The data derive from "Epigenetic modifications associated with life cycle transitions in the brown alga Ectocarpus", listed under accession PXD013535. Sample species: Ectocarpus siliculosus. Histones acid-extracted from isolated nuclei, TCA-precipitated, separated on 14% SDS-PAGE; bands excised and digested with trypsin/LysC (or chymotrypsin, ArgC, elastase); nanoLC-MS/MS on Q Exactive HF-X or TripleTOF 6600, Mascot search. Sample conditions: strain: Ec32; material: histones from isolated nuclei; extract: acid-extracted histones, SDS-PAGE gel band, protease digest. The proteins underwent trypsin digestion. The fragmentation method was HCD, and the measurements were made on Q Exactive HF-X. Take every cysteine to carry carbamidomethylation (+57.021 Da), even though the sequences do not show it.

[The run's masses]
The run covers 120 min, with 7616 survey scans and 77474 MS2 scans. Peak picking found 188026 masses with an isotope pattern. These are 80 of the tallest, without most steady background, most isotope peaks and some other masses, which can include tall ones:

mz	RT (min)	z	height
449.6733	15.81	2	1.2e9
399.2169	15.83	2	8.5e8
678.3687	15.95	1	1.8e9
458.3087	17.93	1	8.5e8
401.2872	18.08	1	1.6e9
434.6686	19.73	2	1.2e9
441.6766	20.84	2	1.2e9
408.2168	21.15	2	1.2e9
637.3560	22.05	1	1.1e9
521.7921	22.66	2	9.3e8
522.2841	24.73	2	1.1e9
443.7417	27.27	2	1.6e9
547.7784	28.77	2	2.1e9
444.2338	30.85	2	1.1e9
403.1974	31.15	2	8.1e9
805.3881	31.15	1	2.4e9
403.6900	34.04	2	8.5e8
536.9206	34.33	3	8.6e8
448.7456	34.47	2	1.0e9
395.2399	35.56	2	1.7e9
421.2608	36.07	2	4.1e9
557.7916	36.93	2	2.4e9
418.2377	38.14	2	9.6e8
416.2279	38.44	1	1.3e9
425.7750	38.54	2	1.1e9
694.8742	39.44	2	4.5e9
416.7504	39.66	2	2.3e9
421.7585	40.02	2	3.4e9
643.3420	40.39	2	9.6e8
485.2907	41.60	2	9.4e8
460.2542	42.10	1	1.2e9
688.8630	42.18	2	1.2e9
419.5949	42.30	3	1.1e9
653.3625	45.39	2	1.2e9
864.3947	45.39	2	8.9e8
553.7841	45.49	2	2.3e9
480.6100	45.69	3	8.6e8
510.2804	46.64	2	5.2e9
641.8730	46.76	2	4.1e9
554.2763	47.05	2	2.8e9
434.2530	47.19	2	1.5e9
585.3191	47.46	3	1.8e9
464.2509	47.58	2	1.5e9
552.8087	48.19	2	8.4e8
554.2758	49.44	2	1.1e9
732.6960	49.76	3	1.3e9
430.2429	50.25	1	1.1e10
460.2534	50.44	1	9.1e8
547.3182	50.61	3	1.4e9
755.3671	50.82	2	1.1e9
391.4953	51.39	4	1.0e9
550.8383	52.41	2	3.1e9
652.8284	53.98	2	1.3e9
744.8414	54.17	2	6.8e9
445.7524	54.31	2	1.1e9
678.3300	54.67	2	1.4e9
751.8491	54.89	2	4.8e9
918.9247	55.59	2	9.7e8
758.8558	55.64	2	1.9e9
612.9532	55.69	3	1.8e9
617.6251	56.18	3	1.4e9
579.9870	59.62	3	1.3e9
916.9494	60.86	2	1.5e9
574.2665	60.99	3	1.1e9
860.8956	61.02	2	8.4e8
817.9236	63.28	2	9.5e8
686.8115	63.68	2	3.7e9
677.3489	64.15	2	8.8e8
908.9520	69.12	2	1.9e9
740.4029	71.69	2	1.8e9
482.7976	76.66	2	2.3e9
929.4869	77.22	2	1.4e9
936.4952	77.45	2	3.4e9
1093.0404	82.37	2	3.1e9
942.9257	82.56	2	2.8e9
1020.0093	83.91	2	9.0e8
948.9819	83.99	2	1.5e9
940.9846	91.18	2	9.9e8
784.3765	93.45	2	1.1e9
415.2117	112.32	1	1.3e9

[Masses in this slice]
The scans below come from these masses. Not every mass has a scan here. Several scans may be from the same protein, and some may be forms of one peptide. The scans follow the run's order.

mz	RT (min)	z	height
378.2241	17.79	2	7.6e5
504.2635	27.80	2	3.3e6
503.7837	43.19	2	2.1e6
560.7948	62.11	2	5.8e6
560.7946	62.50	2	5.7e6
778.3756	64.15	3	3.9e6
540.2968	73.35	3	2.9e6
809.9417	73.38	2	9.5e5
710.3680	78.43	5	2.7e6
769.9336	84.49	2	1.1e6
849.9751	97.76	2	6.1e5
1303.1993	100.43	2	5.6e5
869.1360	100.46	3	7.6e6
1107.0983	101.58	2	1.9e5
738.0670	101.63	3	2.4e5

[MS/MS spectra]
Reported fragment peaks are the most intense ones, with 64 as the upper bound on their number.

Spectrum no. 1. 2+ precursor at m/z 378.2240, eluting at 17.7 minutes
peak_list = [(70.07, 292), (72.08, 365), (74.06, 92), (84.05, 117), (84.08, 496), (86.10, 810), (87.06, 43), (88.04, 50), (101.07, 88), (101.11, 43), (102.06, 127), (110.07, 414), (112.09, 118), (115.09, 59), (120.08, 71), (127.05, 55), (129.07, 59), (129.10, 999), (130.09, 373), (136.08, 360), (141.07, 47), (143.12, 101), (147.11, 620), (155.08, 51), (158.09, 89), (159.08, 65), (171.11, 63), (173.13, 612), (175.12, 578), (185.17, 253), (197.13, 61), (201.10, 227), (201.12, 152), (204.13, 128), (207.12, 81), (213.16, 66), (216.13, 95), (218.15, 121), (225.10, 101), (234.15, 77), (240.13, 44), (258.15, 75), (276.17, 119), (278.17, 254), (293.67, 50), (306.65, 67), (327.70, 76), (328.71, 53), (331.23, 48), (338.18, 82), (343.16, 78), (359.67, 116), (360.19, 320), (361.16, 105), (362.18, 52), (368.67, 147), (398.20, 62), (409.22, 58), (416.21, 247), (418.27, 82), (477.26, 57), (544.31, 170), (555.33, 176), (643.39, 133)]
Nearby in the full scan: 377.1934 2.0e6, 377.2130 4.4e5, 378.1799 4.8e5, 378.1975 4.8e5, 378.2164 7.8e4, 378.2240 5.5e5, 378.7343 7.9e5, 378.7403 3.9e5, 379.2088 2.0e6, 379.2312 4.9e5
Ion assignments: 147.11 is y1+ +K | 218.15 is y2+ +A | 331.23 is y3+ +L | 418.27 is y4+ +S | 555.33 is y5+ +H | 278.17 is y5++ | 327.70 is y6++ +V | 201.12 is b2+ +TV | 338.18 is b3+ +H | 129.10 is y1-H2O+ | 130.09 is y1-NH3+ | 74.06 is a1+ | 173.13 is a2+ | 409.22 is int. HSLA | 72.08 is imm V | 84.08 is imm K-NH3 | 86.10 is imm L/I | 101.11 is imm K | 110.07 is imm H
Top hit: TVHSLAK
Estimated probability: 0.85
Next best: TVHLTGK, probability 0.05
From: aspartate carbamoyltransferase (putative, D7G203)

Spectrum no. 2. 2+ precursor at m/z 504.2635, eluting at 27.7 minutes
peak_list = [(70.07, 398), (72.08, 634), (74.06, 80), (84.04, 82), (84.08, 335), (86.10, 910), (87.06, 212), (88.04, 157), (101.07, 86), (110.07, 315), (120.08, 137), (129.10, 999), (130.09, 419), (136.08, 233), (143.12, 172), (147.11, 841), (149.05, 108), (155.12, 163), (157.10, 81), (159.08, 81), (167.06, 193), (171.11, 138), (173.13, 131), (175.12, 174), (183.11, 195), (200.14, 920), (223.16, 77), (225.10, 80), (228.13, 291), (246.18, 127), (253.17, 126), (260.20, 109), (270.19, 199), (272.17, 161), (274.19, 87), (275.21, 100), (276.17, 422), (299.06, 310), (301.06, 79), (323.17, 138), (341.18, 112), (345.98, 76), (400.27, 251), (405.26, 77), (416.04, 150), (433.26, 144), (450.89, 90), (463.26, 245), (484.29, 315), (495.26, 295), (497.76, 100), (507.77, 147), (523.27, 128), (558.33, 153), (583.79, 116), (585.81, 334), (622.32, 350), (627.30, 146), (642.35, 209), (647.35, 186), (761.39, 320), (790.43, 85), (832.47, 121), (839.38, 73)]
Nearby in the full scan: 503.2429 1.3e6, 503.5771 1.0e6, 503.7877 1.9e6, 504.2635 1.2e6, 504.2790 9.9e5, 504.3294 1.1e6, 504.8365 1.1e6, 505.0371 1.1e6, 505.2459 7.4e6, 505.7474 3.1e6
Ion assignments: 147.11 is y1+ +K | 260.20 is y2+ +L | 622.32 is y6+ | 129.10 is y1-H2O+ | 130.09 is y1-NH3+ | 558.33 is y6-CH4SO+ | 101.07 is a1+ | 495.26 is prec-H2O++ | 84.04 is imm Q-NH3 | 84.08 is imm K-NH3 | 86.10 is imm L/I
Top hit: QGSIGSM[+15.9949]ALK
Estimated probability: 0.90
From: N/a (Copine, D7FXN0)

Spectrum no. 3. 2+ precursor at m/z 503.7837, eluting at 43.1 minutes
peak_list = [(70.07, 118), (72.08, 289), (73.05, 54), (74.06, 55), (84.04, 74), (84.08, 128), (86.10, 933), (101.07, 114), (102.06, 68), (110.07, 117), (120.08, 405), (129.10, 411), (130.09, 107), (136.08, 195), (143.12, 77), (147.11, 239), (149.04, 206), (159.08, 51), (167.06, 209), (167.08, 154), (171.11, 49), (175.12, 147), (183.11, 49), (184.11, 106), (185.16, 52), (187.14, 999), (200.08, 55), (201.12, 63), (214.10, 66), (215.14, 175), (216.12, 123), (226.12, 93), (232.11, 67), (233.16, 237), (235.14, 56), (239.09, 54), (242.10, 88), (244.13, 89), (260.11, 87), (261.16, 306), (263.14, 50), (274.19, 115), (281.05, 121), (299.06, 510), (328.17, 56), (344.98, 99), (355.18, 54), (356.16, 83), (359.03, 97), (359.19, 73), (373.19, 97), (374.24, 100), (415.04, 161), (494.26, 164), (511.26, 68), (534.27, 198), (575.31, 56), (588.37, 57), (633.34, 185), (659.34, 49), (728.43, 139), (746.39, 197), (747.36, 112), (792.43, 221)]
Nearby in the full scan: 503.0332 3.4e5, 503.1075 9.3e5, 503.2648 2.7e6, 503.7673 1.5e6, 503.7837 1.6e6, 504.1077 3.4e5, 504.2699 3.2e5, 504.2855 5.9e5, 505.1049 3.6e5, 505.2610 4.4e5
Ion assignments: 147.11 is y1+ +K | 261.16 is y2+ +N | 374.24 is y3+ +L | 588.37 is y5+ +TL | 792.43 is y7+ +GM[+15.9949] | 215.14 is b2+ +TL | 129.10 is y1-H2O+ | 130.09 is y1-NH3+ | 244.13 is y2-NH3+ | 728.43 is y7-CH4SO+ | 74.06 is a1+ | 187.14 is a2+ | 84.08 is imm K-NH3 | 86.10 is imm L/I
Top hit: TLGM[+15.9949]TLLNK
Estimated probability: 0.99
From: Uncharacterized protein (Esi_0074_0098, D8LSM7)

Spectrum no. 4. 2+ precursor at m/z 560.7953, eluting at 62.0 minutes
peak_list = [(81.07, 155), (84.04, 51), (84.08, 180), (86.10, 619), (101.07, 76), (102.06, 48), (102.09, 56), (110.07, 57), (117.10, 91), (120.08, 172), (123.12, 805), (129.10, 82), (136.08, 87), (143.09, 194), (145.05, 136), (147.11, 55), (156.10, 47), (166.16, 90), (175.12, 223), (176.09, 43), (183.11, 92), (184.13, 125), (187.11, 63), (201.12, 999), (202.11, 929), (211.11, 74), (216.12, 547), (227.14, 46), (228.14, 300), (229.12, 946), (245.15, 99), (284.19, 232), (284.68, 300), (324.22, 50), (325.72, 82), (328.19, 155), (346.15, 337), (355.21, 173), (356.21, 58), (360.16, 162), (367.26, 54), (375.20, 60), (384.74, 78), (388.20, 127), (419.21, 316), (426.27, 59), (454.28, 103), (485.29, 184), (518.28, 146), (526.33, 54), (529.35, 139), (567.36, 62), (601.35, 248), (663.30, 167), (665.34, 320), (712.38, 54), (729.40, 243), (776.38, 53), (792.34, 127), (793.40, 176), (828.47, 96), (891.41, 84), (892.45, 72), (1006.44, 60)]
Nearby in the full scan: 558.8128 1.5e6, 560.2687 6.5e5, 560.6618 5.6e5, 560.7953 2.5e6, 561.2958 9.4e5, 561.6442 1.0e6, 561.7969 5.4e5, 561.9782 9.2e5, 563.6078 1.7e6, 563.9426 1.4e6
Ion assignments: 175.12 is y1+ +R | 419.21 is y3+ +PM[+15.9949] | 518.28 is y4+ +V | 665.34 is y5+ +F | 793.40 is y6+ +Q | 229.12 is b2+ +DI | 328.19 is b3+ +V | 355.21 is y3-CH4SO+ | 454.28 is y4-CH4SO+ | 601.35 is y5-CH4SO+ | 729.40 is y6-CH4SO+ | 776.38 is y6-NH3+ | 828.47 is y7-CH4SO+ | 211.11 is b2-H2O+ | 201.12 is a2+ | 375.20 is int. VQF | 84.04 is imm Q-NH3 | 86.10 is imm L/I | 101.07 is imm Q | 120.08 is imm F
Top hit: DIVQFVPM[+15.9949]R
Estimated probability: 0.99
From: N/a (Copine, D7FXN0)

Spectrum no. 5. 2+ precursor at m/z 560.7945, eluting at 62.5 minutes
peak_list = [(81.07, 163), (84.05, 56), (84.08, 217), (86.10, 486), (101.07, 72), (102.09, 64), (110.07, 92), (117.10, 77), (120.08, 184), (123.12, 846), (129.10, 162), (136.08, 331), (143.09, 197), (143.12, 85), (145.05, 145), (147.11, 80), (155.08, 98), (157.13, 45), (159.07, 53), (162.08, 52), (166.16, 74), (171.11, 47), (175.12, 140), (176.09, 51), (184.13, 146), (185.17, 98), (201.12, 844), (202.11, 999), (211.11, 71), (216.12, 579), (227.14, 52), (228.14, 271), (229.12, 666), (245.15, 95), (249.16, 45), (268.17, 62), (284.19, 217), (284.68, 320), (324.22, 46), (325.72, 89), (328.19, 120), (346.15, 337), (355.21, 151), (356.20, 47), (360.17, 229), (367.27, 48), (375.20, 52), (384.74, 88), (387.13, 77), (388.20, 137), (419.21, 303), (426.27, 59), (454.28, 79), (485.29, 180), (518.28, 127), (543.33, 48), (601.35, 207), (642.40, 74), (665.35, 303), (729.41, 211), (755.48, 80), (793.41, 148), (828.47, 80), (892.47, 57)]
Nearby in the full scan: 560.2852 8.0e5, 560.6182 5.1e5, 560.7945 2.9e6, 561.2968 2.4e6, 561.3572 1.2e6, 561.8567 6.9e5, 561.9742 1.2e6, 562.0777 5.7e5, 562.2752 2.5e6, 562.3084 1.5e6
The same precursor as scan 4 and at about the same time. The peaks in common include scan 4's b2+, b3+, y1+, y3+, y4+, y5+ and y6+.
Ion assignments: 175.12 is y1+ +R | 419.21 is y3+ +PM[+15.9949] | 518.28 is y4+ +V | 665.35 is y5+ +F | 793.41 is y6+ +Q | 892.47 is y7+ +V | 229.12 is b2+ +DI | 328.19 is b3+ +V | 355.21 is y3-CH4SO+ | 454.28 is y4-CH4SO+ | 601.35 is y5-CH4SO+ | 729.41 is y6-CH4SO+ | 828.47 is y7-CH4SO+ | 211.11 is b2-H2O+ | 201.12 is a2+ | 375.20 is int. VQF | 84.05 is imm Q-NH3 | 86.10 is imm L/I | 101.07 is imm Q | 120.08 is imm F
Top hit: DIVQFVPM[+15.9949]R
Estimated probability: 0.99
From: N/a (Copine, D7FXN0)

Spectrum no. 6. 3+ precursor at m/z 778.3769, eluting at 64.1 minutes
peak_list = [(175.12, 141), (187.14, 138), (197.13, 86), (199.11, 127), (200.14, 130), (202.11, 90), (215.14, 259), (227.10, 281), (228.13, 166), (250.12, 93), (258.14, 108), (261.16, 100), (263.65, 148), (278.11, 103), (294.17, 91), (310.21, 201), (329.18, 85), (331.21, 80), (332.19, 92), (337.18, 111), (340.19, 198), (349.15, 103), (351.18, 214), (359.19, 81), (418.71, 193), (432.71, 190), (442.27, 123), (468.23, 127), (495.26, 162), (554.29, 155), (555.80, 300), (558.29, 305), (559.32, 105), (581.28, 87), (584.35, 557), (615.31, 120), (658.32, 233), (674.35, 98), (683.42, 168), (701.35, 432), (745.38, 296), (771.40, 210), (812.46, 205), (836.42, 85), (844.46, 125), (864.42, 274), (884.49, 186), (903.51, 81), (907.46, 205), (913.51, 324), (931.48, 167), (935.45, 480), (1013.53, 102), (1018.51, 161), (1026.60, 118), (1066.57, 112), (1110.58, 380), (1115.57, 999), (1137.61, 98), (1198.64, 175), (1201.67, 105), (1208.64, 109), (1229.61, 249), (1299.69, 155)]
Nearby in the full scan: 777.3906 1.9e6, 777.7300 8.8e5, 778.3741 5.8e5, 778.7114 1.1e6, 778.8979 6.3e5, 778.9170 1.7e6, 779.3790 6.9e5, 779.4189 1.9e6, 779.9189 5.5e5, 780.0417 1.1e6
Ion assignments: none
Top hit: not identified
Several fragments fit a peptide of similar m/z: LTINPSSVADVEGVR/2 at m/z 778.92, with 175.12 is y1+ | 215.14 is b2+ | 331.21 is y3+ | 442.27 is b4+ | 559.32 is y5+ | 674.35 is y6+ | 745.38 is y7+ | 844.46 is y8+ | 931.48 is y9+ | 1018.51 is y10+ | 1115.57 is y11+ | 1229.61 is y12+

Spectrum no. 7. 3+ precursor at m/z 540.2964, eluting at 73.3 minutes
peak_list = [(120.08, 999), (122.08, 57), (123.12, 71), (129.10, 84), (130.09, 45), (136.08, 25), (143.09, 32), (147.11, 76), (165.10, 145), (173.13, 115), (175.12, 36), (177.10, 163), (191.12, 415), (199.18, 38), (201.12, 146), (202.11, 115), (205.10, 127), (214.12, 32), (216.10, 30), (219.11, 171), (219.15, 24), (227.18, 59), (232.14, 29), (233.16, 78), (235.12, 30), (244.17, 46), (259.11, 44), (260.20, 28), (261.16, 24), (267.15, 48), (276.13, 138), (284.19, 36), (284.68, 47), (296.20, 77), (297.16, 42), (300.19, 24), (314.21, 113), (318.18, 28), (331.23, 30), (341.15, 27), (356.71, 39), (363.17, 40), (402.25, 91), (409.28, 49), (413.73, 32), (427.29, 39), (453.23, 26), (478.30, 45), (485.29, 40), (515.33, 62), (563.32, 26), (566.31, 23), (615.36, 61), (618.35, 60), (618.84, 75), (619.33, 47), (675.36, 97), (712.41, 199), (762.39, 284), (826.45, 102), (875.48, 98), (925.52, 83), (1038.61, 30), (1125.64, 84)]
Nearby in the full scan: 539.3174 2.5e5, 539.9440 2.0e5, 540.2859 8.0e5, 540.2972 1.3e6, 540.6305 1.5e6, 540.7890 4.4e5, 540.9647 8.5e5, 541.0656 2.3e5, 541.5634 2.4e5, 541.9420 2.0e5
Ion assignments: 147.11 is y1+ +K | 260.20 is y2+ +L | 331.23 is y3+ +A | 478.30 is y4+ +F | 615.36 is y5+ +H | 712.41 is y6+ +P | 356.71 is y6++ | 826.45 is y7+ +N | 413.73 is y7++ | 925.52 is y8+ +V | 1038.61 is y9+ +L | 1125.64 is y10+ +S | 563.32 is y10++ | 219.11 is b2+ +AF | 129.10 is y1-H2O+ | 130.09 is y1-NH3+ | 314.21 is y3-NH3+ | 618.35 is y11-H2O++ | 618.84 is y11-NH3++ | 191.12 is a2+ | 173.13 is int. SL-CO | 201.12 is int. SL | 214.12 is int. VN | 216.10 is int. QS | 235.12 is int. PH | 276.13 is int. FQ | 300.19 is int. SLV | 363.17 is int. FQS | 453.23 is int. PHFA | 566.31 is int. PHFAL | 120.08 is imm F
Top hit: AFFQSLVNPHFALK
Estimated probability: 0.99
From: Uncharacterized protein (Esi_0169_0030, D7FMF4)
Further peaks fit a co-eluting peptide: GFLSCLGLGR/2 at m/z 540.29, with 175.12 is y1+ | 205.10 is b2+ | 232.14 is y2+ | 318.18 is b3+ | 402.25 is y4+ | 515.33 is y5+ | 675.36 is y6+ | 762.39 is y7+ | 875.48 is y8+

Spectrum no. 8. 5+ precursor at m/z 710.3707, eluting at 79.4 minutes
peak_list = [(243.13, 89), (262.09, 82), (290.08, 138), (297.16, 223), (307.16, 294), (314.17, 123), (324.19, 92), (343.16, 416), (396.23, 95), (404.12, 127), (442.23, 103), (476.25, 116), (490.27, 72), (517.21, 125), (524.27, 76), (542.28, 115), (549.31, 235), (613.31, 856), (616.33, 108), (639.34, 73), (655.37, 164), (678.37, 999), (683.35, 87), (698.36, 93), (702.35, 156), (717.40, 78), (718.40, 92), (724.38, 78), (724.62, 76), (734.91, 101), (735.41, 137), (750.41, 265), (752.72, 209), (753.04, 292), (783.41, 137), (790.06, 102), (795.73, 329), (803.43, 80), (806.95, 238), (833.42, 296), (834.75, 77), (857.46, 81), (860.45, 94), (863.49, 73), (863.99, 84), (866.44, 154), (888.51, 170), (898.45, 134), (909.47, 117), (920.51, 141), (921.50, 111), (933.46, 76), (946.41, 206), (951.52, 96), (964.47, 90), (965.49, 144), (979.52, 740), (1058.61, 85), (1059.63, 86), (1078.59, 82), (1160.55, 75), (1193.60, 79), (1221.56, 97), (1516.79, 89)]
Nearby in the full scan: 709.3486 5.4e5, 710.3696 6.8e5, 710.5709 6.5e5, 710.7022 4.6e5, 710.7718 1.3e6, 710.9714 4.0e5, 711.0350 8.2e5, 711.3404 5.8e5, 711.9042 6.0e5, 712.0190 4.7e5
Ion assignments: 678.37 is y13++ | 734.91 is y14++ +I | 490.27 is y14+++ | 803.43 is y15++ +H | 860.45 is y16++ +N | 698.36 is y19+++ +MQN | 752.72 is y20+++ +Y | 795.73 is y21+++ +E | 833.42 is y22+++ +I | 866.44 is y23+++ +V | 542.28 is b5+ | 655.37 is b6+ +I | 951.52 is b9+ +PAQ | 324.19 is b3-H2O+ | 524.27 is b5-H2O+ | 297.16 is int. PAQ | 314.17 is int. LAE | 396.23 is int. PAQV | 735.41 is y14++ isotope
Top hit: EVLAEIPAQVIEYMQNNHIPPGNPHRPSLAGR
Estimated probability: 0.90
From: N/a (Copine, D7FXN0)

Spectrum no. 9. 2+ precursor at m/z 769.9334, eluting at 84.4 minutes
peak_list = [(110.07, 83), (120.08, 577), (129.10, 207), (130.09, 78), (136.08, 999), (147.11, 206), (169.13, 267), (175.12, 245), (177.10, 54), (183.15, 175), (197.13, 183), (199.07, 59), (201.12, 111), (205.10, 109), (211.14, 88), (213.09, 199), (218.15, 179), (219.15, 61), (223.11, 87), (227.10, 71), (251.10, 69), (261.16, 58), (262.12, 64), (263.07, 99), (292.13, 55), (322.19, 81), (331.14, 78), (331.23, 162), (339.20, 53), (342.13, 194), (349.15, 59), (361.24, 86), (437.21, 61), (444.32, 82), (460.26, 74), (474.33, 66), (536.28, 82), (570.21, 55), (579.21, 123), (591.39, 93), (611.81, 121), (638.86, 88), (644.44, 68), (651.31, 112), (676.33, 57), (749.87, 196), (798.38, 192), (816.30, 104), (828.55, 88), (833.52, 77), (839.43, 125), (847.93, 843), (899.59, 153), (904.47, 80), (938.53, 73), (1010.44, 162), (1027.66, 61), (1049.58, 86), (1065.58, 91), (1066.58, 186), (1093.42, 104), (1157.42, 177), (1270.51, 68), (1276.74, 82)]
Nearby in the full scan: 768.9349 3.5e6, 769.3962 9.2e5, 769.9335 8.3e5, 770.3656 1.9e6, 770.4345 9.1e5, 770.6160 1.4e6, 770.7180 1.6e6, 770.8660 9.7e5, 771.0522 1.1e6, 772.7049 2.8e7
Ion assignments: 147.11 is y1+ +K | 361.24 is y3+ +TL | 474.33 is y4+ +L | 644.44 is y6+ +AV | 828.55 is y8+ +AL | 899.59 is y9+ +A | 1027.66 is y10+ +Q | 205.10 is b2+ +FG | 262.12 is b3+ +G | 349.15 is b4+ +S | 129.10 is y1-H2O+ | 130.09 is y1-NH3+ | 331.14 is b4-H2O+ | 177.10 is a2+ | 120.08 is imm F | 136.08 is imm Y
Top hit: FGGSYQAALAVLTLK
Estimated probability: 0.99
From: Uncharacterized protein (Esi_0074_0098, D8LSM7)
Further peaks fit a co-eluting peptide: YRDM[+15.9949]M[+15.9949]SPEDIIPVFEGVFVASSDERR/4 at m/z 770.11, with 175.12 is y1+ | 460.26 is y3+ | 816.30 is b6+ | 1157.42 is b9+ | 1270.51 is b10+

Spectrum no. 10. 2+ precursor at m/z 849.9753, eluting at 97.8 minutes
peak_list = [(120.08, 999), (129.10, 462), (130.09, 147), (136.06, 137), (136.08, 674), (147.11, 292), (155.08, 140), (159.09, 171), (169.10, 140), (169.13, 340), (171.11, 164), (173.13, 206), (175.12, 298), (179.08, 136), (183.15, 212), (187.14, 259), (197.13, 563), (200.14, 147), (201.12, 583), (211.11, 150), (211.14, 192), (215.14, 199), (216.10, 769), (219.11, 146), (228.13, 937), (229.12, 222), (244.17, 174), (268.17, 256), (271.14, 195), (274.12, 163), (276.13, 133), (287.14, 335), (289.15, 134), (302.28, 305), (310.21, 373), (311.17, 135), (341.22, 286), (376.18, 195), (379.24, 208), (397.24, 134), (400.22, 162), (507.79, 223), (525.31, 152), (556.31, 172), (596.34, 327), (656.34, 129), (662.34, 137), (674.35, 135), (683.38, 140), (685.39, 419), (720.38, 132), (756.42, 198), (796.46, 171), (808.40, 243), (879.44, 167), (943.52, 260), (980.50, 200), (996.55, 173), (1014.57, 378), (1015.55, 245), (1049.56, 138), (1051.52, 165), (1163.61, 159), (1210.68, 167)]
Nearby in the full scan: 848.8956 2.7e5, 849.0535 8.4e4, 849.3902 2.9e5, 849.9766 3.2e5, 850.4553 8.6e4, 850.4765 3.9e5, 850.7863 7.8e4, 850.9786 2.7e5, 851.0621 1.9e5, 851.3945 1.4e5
Ion assignments: 289.15 is y3+ +QAA | 376.18 is y4+ +S | 685.39 is y7+ +PVI | 756.42 is y8+ +A | 228.13 is b2+ +VQ | 341.22 is b3+ +L | 683.38 is b7+ | 796.46 is b8+ +L | 943.52 is b9+ +F | 1014.57 is b10+ +A | 1210.68 is b12+ +PV | 271.14 is y3-H2O+ | 211.11 is b2-NH3+ | 996.55 is b10-H2O+ | 200.14 is a2+ | 268.17 is int. APV | 287.14 is int. SQA | 310.21 is int. PVI | 397.24 is int. PVIS | 400.22 is int. ISQA | 525.31 is int. PVISQ | 596.34 is int. PVISQA | 120.08 is imm F
Top hit: VQLSGPTLFAPVISQAA
Estimated probability: 0.99
From: N/a (Copine, D7FXN0)

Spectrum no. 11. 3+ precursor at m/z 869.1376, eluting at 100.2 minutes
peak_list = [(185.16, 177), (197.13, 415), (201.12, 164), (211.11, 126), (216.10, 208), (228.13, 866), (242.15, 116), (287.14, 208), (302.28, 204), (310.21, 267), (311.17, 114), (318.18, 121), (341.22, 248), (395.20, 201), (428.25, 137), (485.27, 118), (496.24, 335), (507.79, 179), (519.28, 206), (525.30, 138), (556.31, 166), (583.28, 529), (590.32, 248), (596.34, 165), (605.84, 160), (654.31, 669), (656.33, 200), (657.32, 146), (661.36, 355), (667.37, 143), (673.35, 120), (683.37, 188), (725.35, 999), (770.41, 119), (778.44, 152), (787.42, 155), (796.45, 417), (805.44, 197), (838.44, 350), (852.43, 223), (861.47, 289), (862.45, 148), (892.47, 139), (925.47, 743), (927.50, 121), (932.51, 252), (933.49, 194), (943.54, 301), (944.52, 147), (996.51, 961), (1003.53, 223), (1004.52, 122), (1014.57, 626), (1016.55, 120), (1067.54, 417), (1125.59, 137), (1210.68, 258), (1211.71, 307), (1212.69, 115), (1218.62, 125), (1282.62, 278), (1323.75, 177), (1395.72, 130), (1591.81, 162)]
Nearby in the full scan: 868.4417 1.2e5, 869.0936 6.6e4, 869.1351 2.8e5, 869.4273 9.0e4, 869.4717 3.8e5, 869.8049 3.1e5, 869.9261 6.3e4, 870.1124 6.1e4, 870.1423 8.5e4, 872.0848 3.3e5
Relative to scan 10, the neutral mass is about 906.45 Da heavier. Shared peaks include that scan's b2+, b3+, b7+, b8+, b9+, b10+ and b12+. Shifted by that mass: that scan's y4+ to 1282.62 (y13+ here).
Ion assignments: 395.20 is y3+ +M[+15.9949]TK | 496.24 is y4+ +T | 583.28 is y5+ +S | 654.31 is y6+ +A | 725.35 is y7+ +A | 838.44 is y8+ +L | 925.47 is y9+ +S | 996.51 is y10+ +A | 1067.54 is y11+ +A | 1282.62 is y13+ +SQ | 1395.72 is y14+ +I | 1591.81 is y16+ +PV | 228.13 is b2+ +VQ | 341.22 is b3+ +L | 428.25 is b4+ +S | 485.27 is b5+ +G | 683.37 is b7+ +PT | 796.45 is b8+ +L | 943.54 is b9+ +F | 1014.57 is b10+ +A | 1210.68 is b12+ +PV | 1323.75 is b13+ +I | 519.28 is y5-CH4SO+ | 861.47 is y9-CH4SO+ | 932.51 is y10-CH4SO+ | 787.42 is y16-H2O++ | 1003.53 is y20-H2O++ | 211.11 is b2-NH3+ | 778.44 is b8-H2O+ | 197.13 is int. PV | 201.12 is int. LS | 216.10 is int. SQ | 242.15 is int. QL | 287.14 is int. SQA | 310.21 is int. PVI | 525.30 is int. PVISQ | 596.34 is int. PVISQA
Top hit: VQLSGPTLFAPVISQAASLAASTM[+15.9949]TK
Estimated probability: 0.99
From: N/a (Copine, D7FXN0)

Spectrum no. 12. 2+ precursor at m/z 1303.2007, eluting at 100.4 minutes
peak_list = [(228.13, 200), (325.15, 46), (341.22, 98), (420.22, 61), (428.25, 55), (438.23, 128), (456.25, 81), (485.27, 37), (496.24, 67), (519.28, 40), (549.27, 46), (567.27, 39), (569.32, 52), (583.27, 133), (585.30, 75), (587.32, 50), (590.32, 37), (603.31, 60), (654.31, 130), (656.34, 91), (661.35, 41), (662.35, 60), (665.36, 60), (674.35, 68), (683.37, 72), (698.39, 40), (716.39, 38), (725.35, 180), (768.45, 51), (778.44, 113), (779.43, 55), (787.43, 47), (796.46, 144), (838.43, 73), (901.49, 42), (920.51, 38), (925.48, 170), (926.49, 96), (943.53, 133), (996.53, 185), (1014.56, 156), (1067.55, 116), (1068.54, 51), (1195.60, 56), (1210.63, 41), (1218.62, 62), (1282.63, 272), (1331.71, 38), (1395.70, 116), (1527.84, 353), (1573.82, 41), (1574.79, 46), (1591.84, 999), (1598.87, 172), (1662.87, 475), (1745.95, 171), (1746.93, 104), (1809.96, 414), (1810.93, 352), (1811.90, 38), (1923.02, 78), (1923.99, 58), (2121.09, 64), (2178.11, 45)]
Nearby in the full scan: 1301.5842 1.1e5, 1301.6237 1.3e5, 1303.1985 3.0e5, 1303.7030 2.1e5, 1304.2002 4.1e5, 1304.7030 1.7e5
The same neutral mass as scan 11, at another charge and at about the same time. The peaks in common include scan 11's y6+, y7+, y8+, y9+, y11+, y13+, y14+ and y16+.
Ion assignments: 496.24 is y4+ | 583.27 is y5+ +S | 654.31 is y6+ +A | 725.35 is y7+ +A | 838.43 is y8+ +L | 925.48 is y9+ +S | 1067.55 is y11+ +AA | 1195.60 is y12+ +Q | 1282.63 is y13+ +S | 1395.70 is y14+ +I | 1591.84 is y16+ +PV | 1662.87 is y17+ +A | 1809.96 is y18+ +F | 1923.02 is y19+ +L | 228.13 is b2+ +VQ | 341.22 is b3+ +L | 428.25 is b4+ +S | 485.27 is b5+ +G | 683.37 is b7+ +PT | 796.46 is b8+ +L | 943.53 is b9+ +F | 1014.56 is b10+ +A | 519.28 is y5-CH4SO+ | 590.32 is y6-CH4SO+ | 661.35 is y7-CH4SO+ | 1331.71 is y14-CH4SO+ | 1527.84 is y16-CH4SO+ | 1573.82 is y16-H2O+ | 1574.79 is y16-NH3+ | 1598.87 is y17-CH4SO+ | 1745.95 is y18-CH4SO+ | 665.36 is b7-H2O+ | 778.44 is b8-H2O+ | 779.43 is b8-NH3+ | 926.49 is b9-NH3+
Top hit: VQLSGPTLFAPVISQAASLAASTM[+15.9949]TK
Estimated probability: 0.99
From: N/a (Copine, D7FXN0)

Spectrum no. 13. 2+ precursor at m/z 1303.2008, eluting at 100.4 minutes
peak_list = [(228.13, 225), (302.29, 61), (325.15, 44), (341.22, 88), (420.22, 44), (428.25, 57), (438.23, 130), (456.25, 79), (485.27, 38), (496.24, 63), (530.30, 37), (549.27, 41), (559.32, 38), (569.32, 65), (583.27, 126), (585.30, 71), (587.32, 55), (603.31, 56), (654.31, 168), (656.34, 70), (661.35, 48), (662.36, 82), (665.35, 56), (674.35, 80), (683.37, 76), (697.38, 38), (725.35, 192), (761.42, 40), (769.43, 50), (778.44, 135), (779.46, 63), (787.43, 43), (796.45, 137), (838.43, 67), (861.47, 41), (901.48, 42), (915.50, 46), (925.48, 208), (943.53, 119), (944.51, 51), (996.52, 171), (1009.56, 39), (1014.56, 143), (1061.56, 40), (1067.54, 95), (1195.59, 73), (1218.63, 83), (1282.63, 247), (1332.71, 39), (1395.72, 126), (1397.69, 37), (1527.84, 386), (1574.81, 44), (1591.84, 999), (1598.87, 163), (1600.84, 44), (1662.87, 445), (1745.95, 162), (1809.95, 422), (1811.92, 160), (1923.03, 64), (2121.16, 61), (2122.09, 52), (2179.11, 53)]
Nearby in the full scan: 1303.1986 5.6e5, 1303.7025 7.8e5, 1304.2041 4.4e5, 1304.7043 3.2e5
The same precursor as scan 12 and at about the same time. Shared peaks include scan 12's y11+, y12+, y13+, y14+, y16+, y17+, y18+ and y19+.
Ion assignments: 496.24 is y4+ | 583.27 is y5+ +S | 654.31 is y6+ +A | 725.35 is y7+ +A | 838.43 is y8+ +L | 925.48 is y9+ +S | 996.52 is y10+ +A | 1067.54 is y11+ +A | 1195.59 is y12+ +Q | 1282.63 is y13+ +S | 1395.72 is y14+ +I | 1591.84 is y16+ +PV | 1662.87 is y17+ +A | 1809.95 is y18+ +F | 1923.03 is y19+ +L | 2121.16 is y21+ +PT | 228.13 is b2+ +VQ | 341.22 is b3+ +L | 428.25 is b4+ +S | 485.27 is b5+ +G | 683.37 is b7+ +PT | 796.45 is b8+ +L | 943.53 is b9+ +F | 1014.56 is b10+ +A | 661.35 is y7-CH4SO+ | 861.47 is y9-CH4SO+ | 1218.63 is y13-CH4SO+ | 1527.84 is y16-CH4SO+ | 1574.81 is y16-NH3+ | 787.43 is y16-H2O++ | 1598.87 is y17-CH4SO+ | 1745.95 is y18-CH4SO+ | 665.35 is b7-H2O+ | 778.44 is b8-H2O+ | 530.30 is int. PTLFA
Top hit: VQLSGPTLFAPVISQAASLAASTM[+15.9949]TK
Estimated probability: 0.99
From: N/a (Copine, D7FXN0)

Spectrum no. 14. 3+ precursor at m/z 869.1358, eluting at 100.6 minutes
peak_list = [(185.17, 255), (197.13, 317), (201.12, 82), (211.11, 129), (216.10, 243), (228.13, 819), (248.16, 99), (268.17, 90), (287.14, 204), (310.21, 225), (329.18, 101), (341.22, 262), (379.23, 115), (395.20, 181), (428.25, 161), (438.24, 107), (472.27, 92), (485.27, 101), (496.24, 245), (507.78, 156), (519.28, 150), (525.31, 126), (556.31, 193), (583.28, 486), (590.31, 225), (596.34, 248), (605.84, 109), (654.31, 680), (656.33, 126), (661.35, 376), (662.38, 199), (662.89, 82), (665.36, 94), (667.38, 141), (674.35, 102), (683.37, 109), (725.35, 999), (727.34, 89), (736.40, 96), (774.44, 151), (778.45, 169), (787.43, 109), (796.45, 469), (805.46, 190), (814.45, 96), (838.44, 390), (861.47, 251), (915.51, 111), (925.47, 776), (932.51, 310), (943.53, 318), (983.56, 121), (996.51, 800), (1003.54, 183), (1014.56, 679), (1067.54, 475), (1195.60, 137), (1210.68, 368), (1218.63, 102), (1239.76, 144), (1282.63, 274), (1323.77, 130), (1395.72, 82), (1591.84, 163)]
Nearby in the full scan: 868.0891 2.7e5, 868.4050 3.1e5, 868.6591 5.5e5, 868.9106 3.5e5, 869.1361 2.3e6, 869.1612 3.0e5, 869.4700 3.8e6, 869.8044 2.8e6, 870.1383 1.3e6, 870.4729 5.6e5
Same neutral mass as scan 12, at another charge and at about the same time. Recurring here: that scan's y7+, y8+, y9+, y11+, y12+, y13+, y14+ and y16+.
Ion assignments: 248.16 is y2+ +TK | 395.20 is y3+ +M[+15.9949] | 496.24 is y4+ +T | 583.28 is y5+ +S | 654.31 is y6+ +A | 725.35 is y7+ +A | 838.44 is y8+ +L | 925.47 is y9+ +S | 996.51 is y10+ +A | 1067.54 is y11+ +A | 1195.60 is y12+ +Q | 1282.63 is y13+ +S | 1395.72 is y14+ +I | 1591.84 is y16+ +PV | 228.13 is b2+ +VQ | 341.22 is b3+ +L | 428.25 is b4+ +S | 485.27 is b5+ +G | 683.37 is b7+ +PT | 796.45 is b8+ +L | 943.53 is b9+ +F | 1014.56 is b10+ +A | 1210.68 is b12+ +PV | 1323.77 is b13+ +I | 519.28 is y5-CH4SO+ | 590.31 is y6-CH4SO+ | 661.35 is y7-CH4SO+ | 774.44 is y8-CH4SO+ | 861.47 is y9-CH4SO+ | 932.51 is y10-CH4SO+ | 1218.63 is y13-CH4SO+ | 1003.54 is y20-H2O++ | 211.11 is b2-NH3+ | 665.36 is b7-H2O+ | 778.45 is b8-H2O+ | 197.13 is int. PV | 201.12 is int. LS | 216.10 is int. SQ | 268.17 is int. APV | 287.14 is int. SQA | 310.21 is int. PVI | 329.18 is int. QLS | 596.34 is int. PVISQA
Top hit: VQLSGPTLFAPVISQAASLAASTM[+15.9949]TK
Estimated probability: 0.99
From: N/a (Copine, D7FXN0)

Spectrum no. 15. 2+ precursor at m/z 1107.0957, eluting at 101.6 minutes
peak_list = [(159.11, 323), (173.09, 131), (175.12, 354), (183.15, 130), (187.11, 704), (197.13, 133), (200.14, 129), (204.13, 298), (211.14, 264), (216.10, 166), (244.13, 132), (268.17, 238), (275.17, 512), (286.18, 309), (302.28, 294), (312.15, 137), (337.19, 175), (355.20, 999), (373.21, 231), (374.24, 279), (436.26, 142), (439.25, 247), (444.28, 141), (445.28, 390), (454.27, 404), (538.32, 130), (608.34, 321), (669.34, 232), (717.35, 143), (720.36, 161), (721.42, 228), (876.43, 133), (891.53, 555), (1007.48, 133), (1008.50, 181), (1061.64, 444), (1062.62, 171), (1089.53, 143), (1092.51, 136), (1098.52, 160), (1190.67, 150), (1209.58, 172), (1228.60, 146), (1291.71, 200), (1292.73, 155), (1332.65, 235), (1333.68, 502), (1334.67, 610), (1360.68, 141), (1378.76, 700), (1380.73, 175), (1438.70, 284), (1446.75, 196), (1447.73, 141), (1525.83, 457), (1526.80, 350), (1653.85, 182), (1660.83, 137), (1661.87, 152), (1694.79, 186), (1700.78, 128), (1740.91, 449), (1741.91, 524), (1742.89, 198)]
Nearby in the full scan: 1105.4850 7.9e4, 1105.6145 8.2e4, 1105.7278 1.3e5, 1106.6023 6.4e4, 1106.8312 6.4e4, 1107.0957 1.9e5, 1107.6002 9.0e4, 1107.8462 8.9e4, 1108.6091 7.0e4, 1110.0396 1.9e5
Ion assignments: 204.13 is y2+ +GK | 275.17 is y3+ +A | 374.24 is y4+ +V | 445.28 is y5+ +A | 608.34 is y6+ +Y | 721.42 is y7+ +L | 891.53 is y9+ +GL | 1061.64 is y11+ +GL | 1190.67 is y12+ +E | 1291.71 is y13+ +T | 1378.76 is y14+ +S | 1525.83 is y15+ +F | 1740.91 is y17+ +SQ | 187.11 is b2+ +SV | 286.18 is b3+ +V | 373.21 is b4+ +S | 268.17 is b3-H2O+ | 355.20 is b4-H2O+ | 454.27 is b5-H2O+ | 1360.68 is b14-H2O+ | 159.11 is a2+ | 216.10 is int. SQ | 1741.91 is y17+ isotope
Top hit: SVVSVSQFSTEGLGLLYAVAGK with an M+1 precursor
Estimated probability: 0.99
From: aspartate carbamoyltransferase (putative, D7G203)

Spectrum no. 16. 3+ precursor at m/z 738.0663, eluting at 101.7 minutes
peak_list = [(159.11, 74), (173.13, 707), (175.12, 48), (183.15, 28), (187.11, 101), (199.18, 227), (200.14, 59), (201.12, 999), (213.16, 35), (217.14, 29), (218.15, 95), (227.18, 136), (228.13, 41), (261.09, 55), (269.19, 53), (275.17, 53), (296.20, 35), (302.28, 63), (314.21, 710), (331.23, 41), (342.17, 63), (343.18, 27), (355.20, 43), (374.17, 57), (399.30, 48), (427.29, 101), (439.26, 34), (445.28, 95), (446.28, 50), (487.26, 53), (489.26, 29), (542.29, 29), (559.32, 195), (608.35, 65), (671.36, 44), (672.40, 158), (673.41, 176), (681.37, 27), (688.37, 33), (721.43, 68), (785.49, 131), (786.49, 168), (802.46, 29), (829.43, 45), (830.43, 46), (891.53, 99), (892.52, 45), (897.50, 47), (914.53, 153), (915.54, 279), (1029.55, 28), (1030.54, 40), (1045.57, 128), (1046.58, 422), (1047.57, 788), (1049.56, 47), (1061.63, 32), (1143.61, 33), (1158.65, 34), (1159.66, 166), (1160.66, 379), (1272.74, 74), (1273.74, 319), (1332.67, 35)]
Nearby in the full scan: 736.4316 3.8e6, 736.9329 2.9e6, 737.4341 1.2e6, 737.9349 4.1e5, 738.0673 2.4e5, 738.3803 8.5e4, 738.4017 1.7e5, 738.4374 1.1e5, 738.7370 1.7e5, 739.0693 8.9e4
Ion assignments: 275.17 is y3+ +AGK | 445.28 is y5+ +AV | 608.35 is y6+ +Y | 721.43 is y7+ +L | 891.53 is y9+ +GL | 446.28 is y9++ | 1061.63 is y11+ +GL | 187.11 is b2+ +SV | 681.37 is y14-NH3++ | 355.20 is b4-H2O+ | 159.11 is a2+
Top hit: SVVSVSQFSTEGLGLLYAVAGK
Estimated probability: 0.70
Next best: none of these, probability 0.30
From: aspartate carbamoyltransferase (putative, D7G203), if the peptide is right

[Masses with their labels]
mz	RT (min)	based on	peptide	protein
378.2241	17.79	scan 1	TVHSLAK	putative
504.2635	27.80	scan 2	QGSIGSM[+15.9949]ALK	Copine
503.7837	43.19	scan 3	TLGM[+15.9949]TLLNK	Uncharacterized protein (D8LSM7)
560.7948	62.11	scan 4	DIVQFVPM[+15.9949]R	Copine
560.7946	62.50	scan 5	DIVQFVPM[+15.9949]R	Copine
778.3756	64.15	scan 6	no label	-
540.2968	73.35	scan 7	AFFQSLVNPHFALK	Uncharacterized protein (D7FMF4)
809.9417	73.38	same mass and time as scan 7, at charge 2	AFFQSLVNPHFALK	Uncharacterized protein (D7FMF4)
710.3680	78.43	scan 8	EVLAEIPAQVIEYMQNNHIPPGNPHRPSLAGR	Copine
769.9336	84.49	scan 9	FGGSYQAALAVLTLK	Uncharacterized protein (D8LSM7)
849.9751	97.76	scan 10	VQLSGPTLFAPVISQAA	Copine
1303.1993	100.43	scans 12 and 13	VQLSGPTLFAPVISQAASLAASTM[+15.9949]TK	Copine
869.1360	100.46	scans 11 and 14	VQLSGPTLFAPVISQAASLAASTM[+15.9949]TK	Copine
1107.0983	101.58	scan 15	SVVSVSQFSTEGLGLLYAVAGK with an M+1 precursor	putative
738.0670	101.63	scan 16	SVVSVSQFSTEGLGLLYAVAGK (uncertain)	putative, if the peptide is right

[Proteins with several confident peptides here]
- Scans 1 and 15: 2 peptides of aspartate carbamoyltransferase (putative, D7G203). These scans cover residues 76-97 and 249-255 of its 389 residues. Scan 16 may belong here too.
- Scans 2, 4, 5, 8, 10, 11, 12, 13 and 14: 5 peptides of N/a (Copine, D7FXN0). These scans cover residues 395-420, 492-500 and 513-554 of its 630 residues.
- Scans 3 and 9: 2 peptides of Uncharacterized protein (Esi_0074_0098, D8LSM7). These scans cover residues 320-334 and 603-611 of its 668 residues.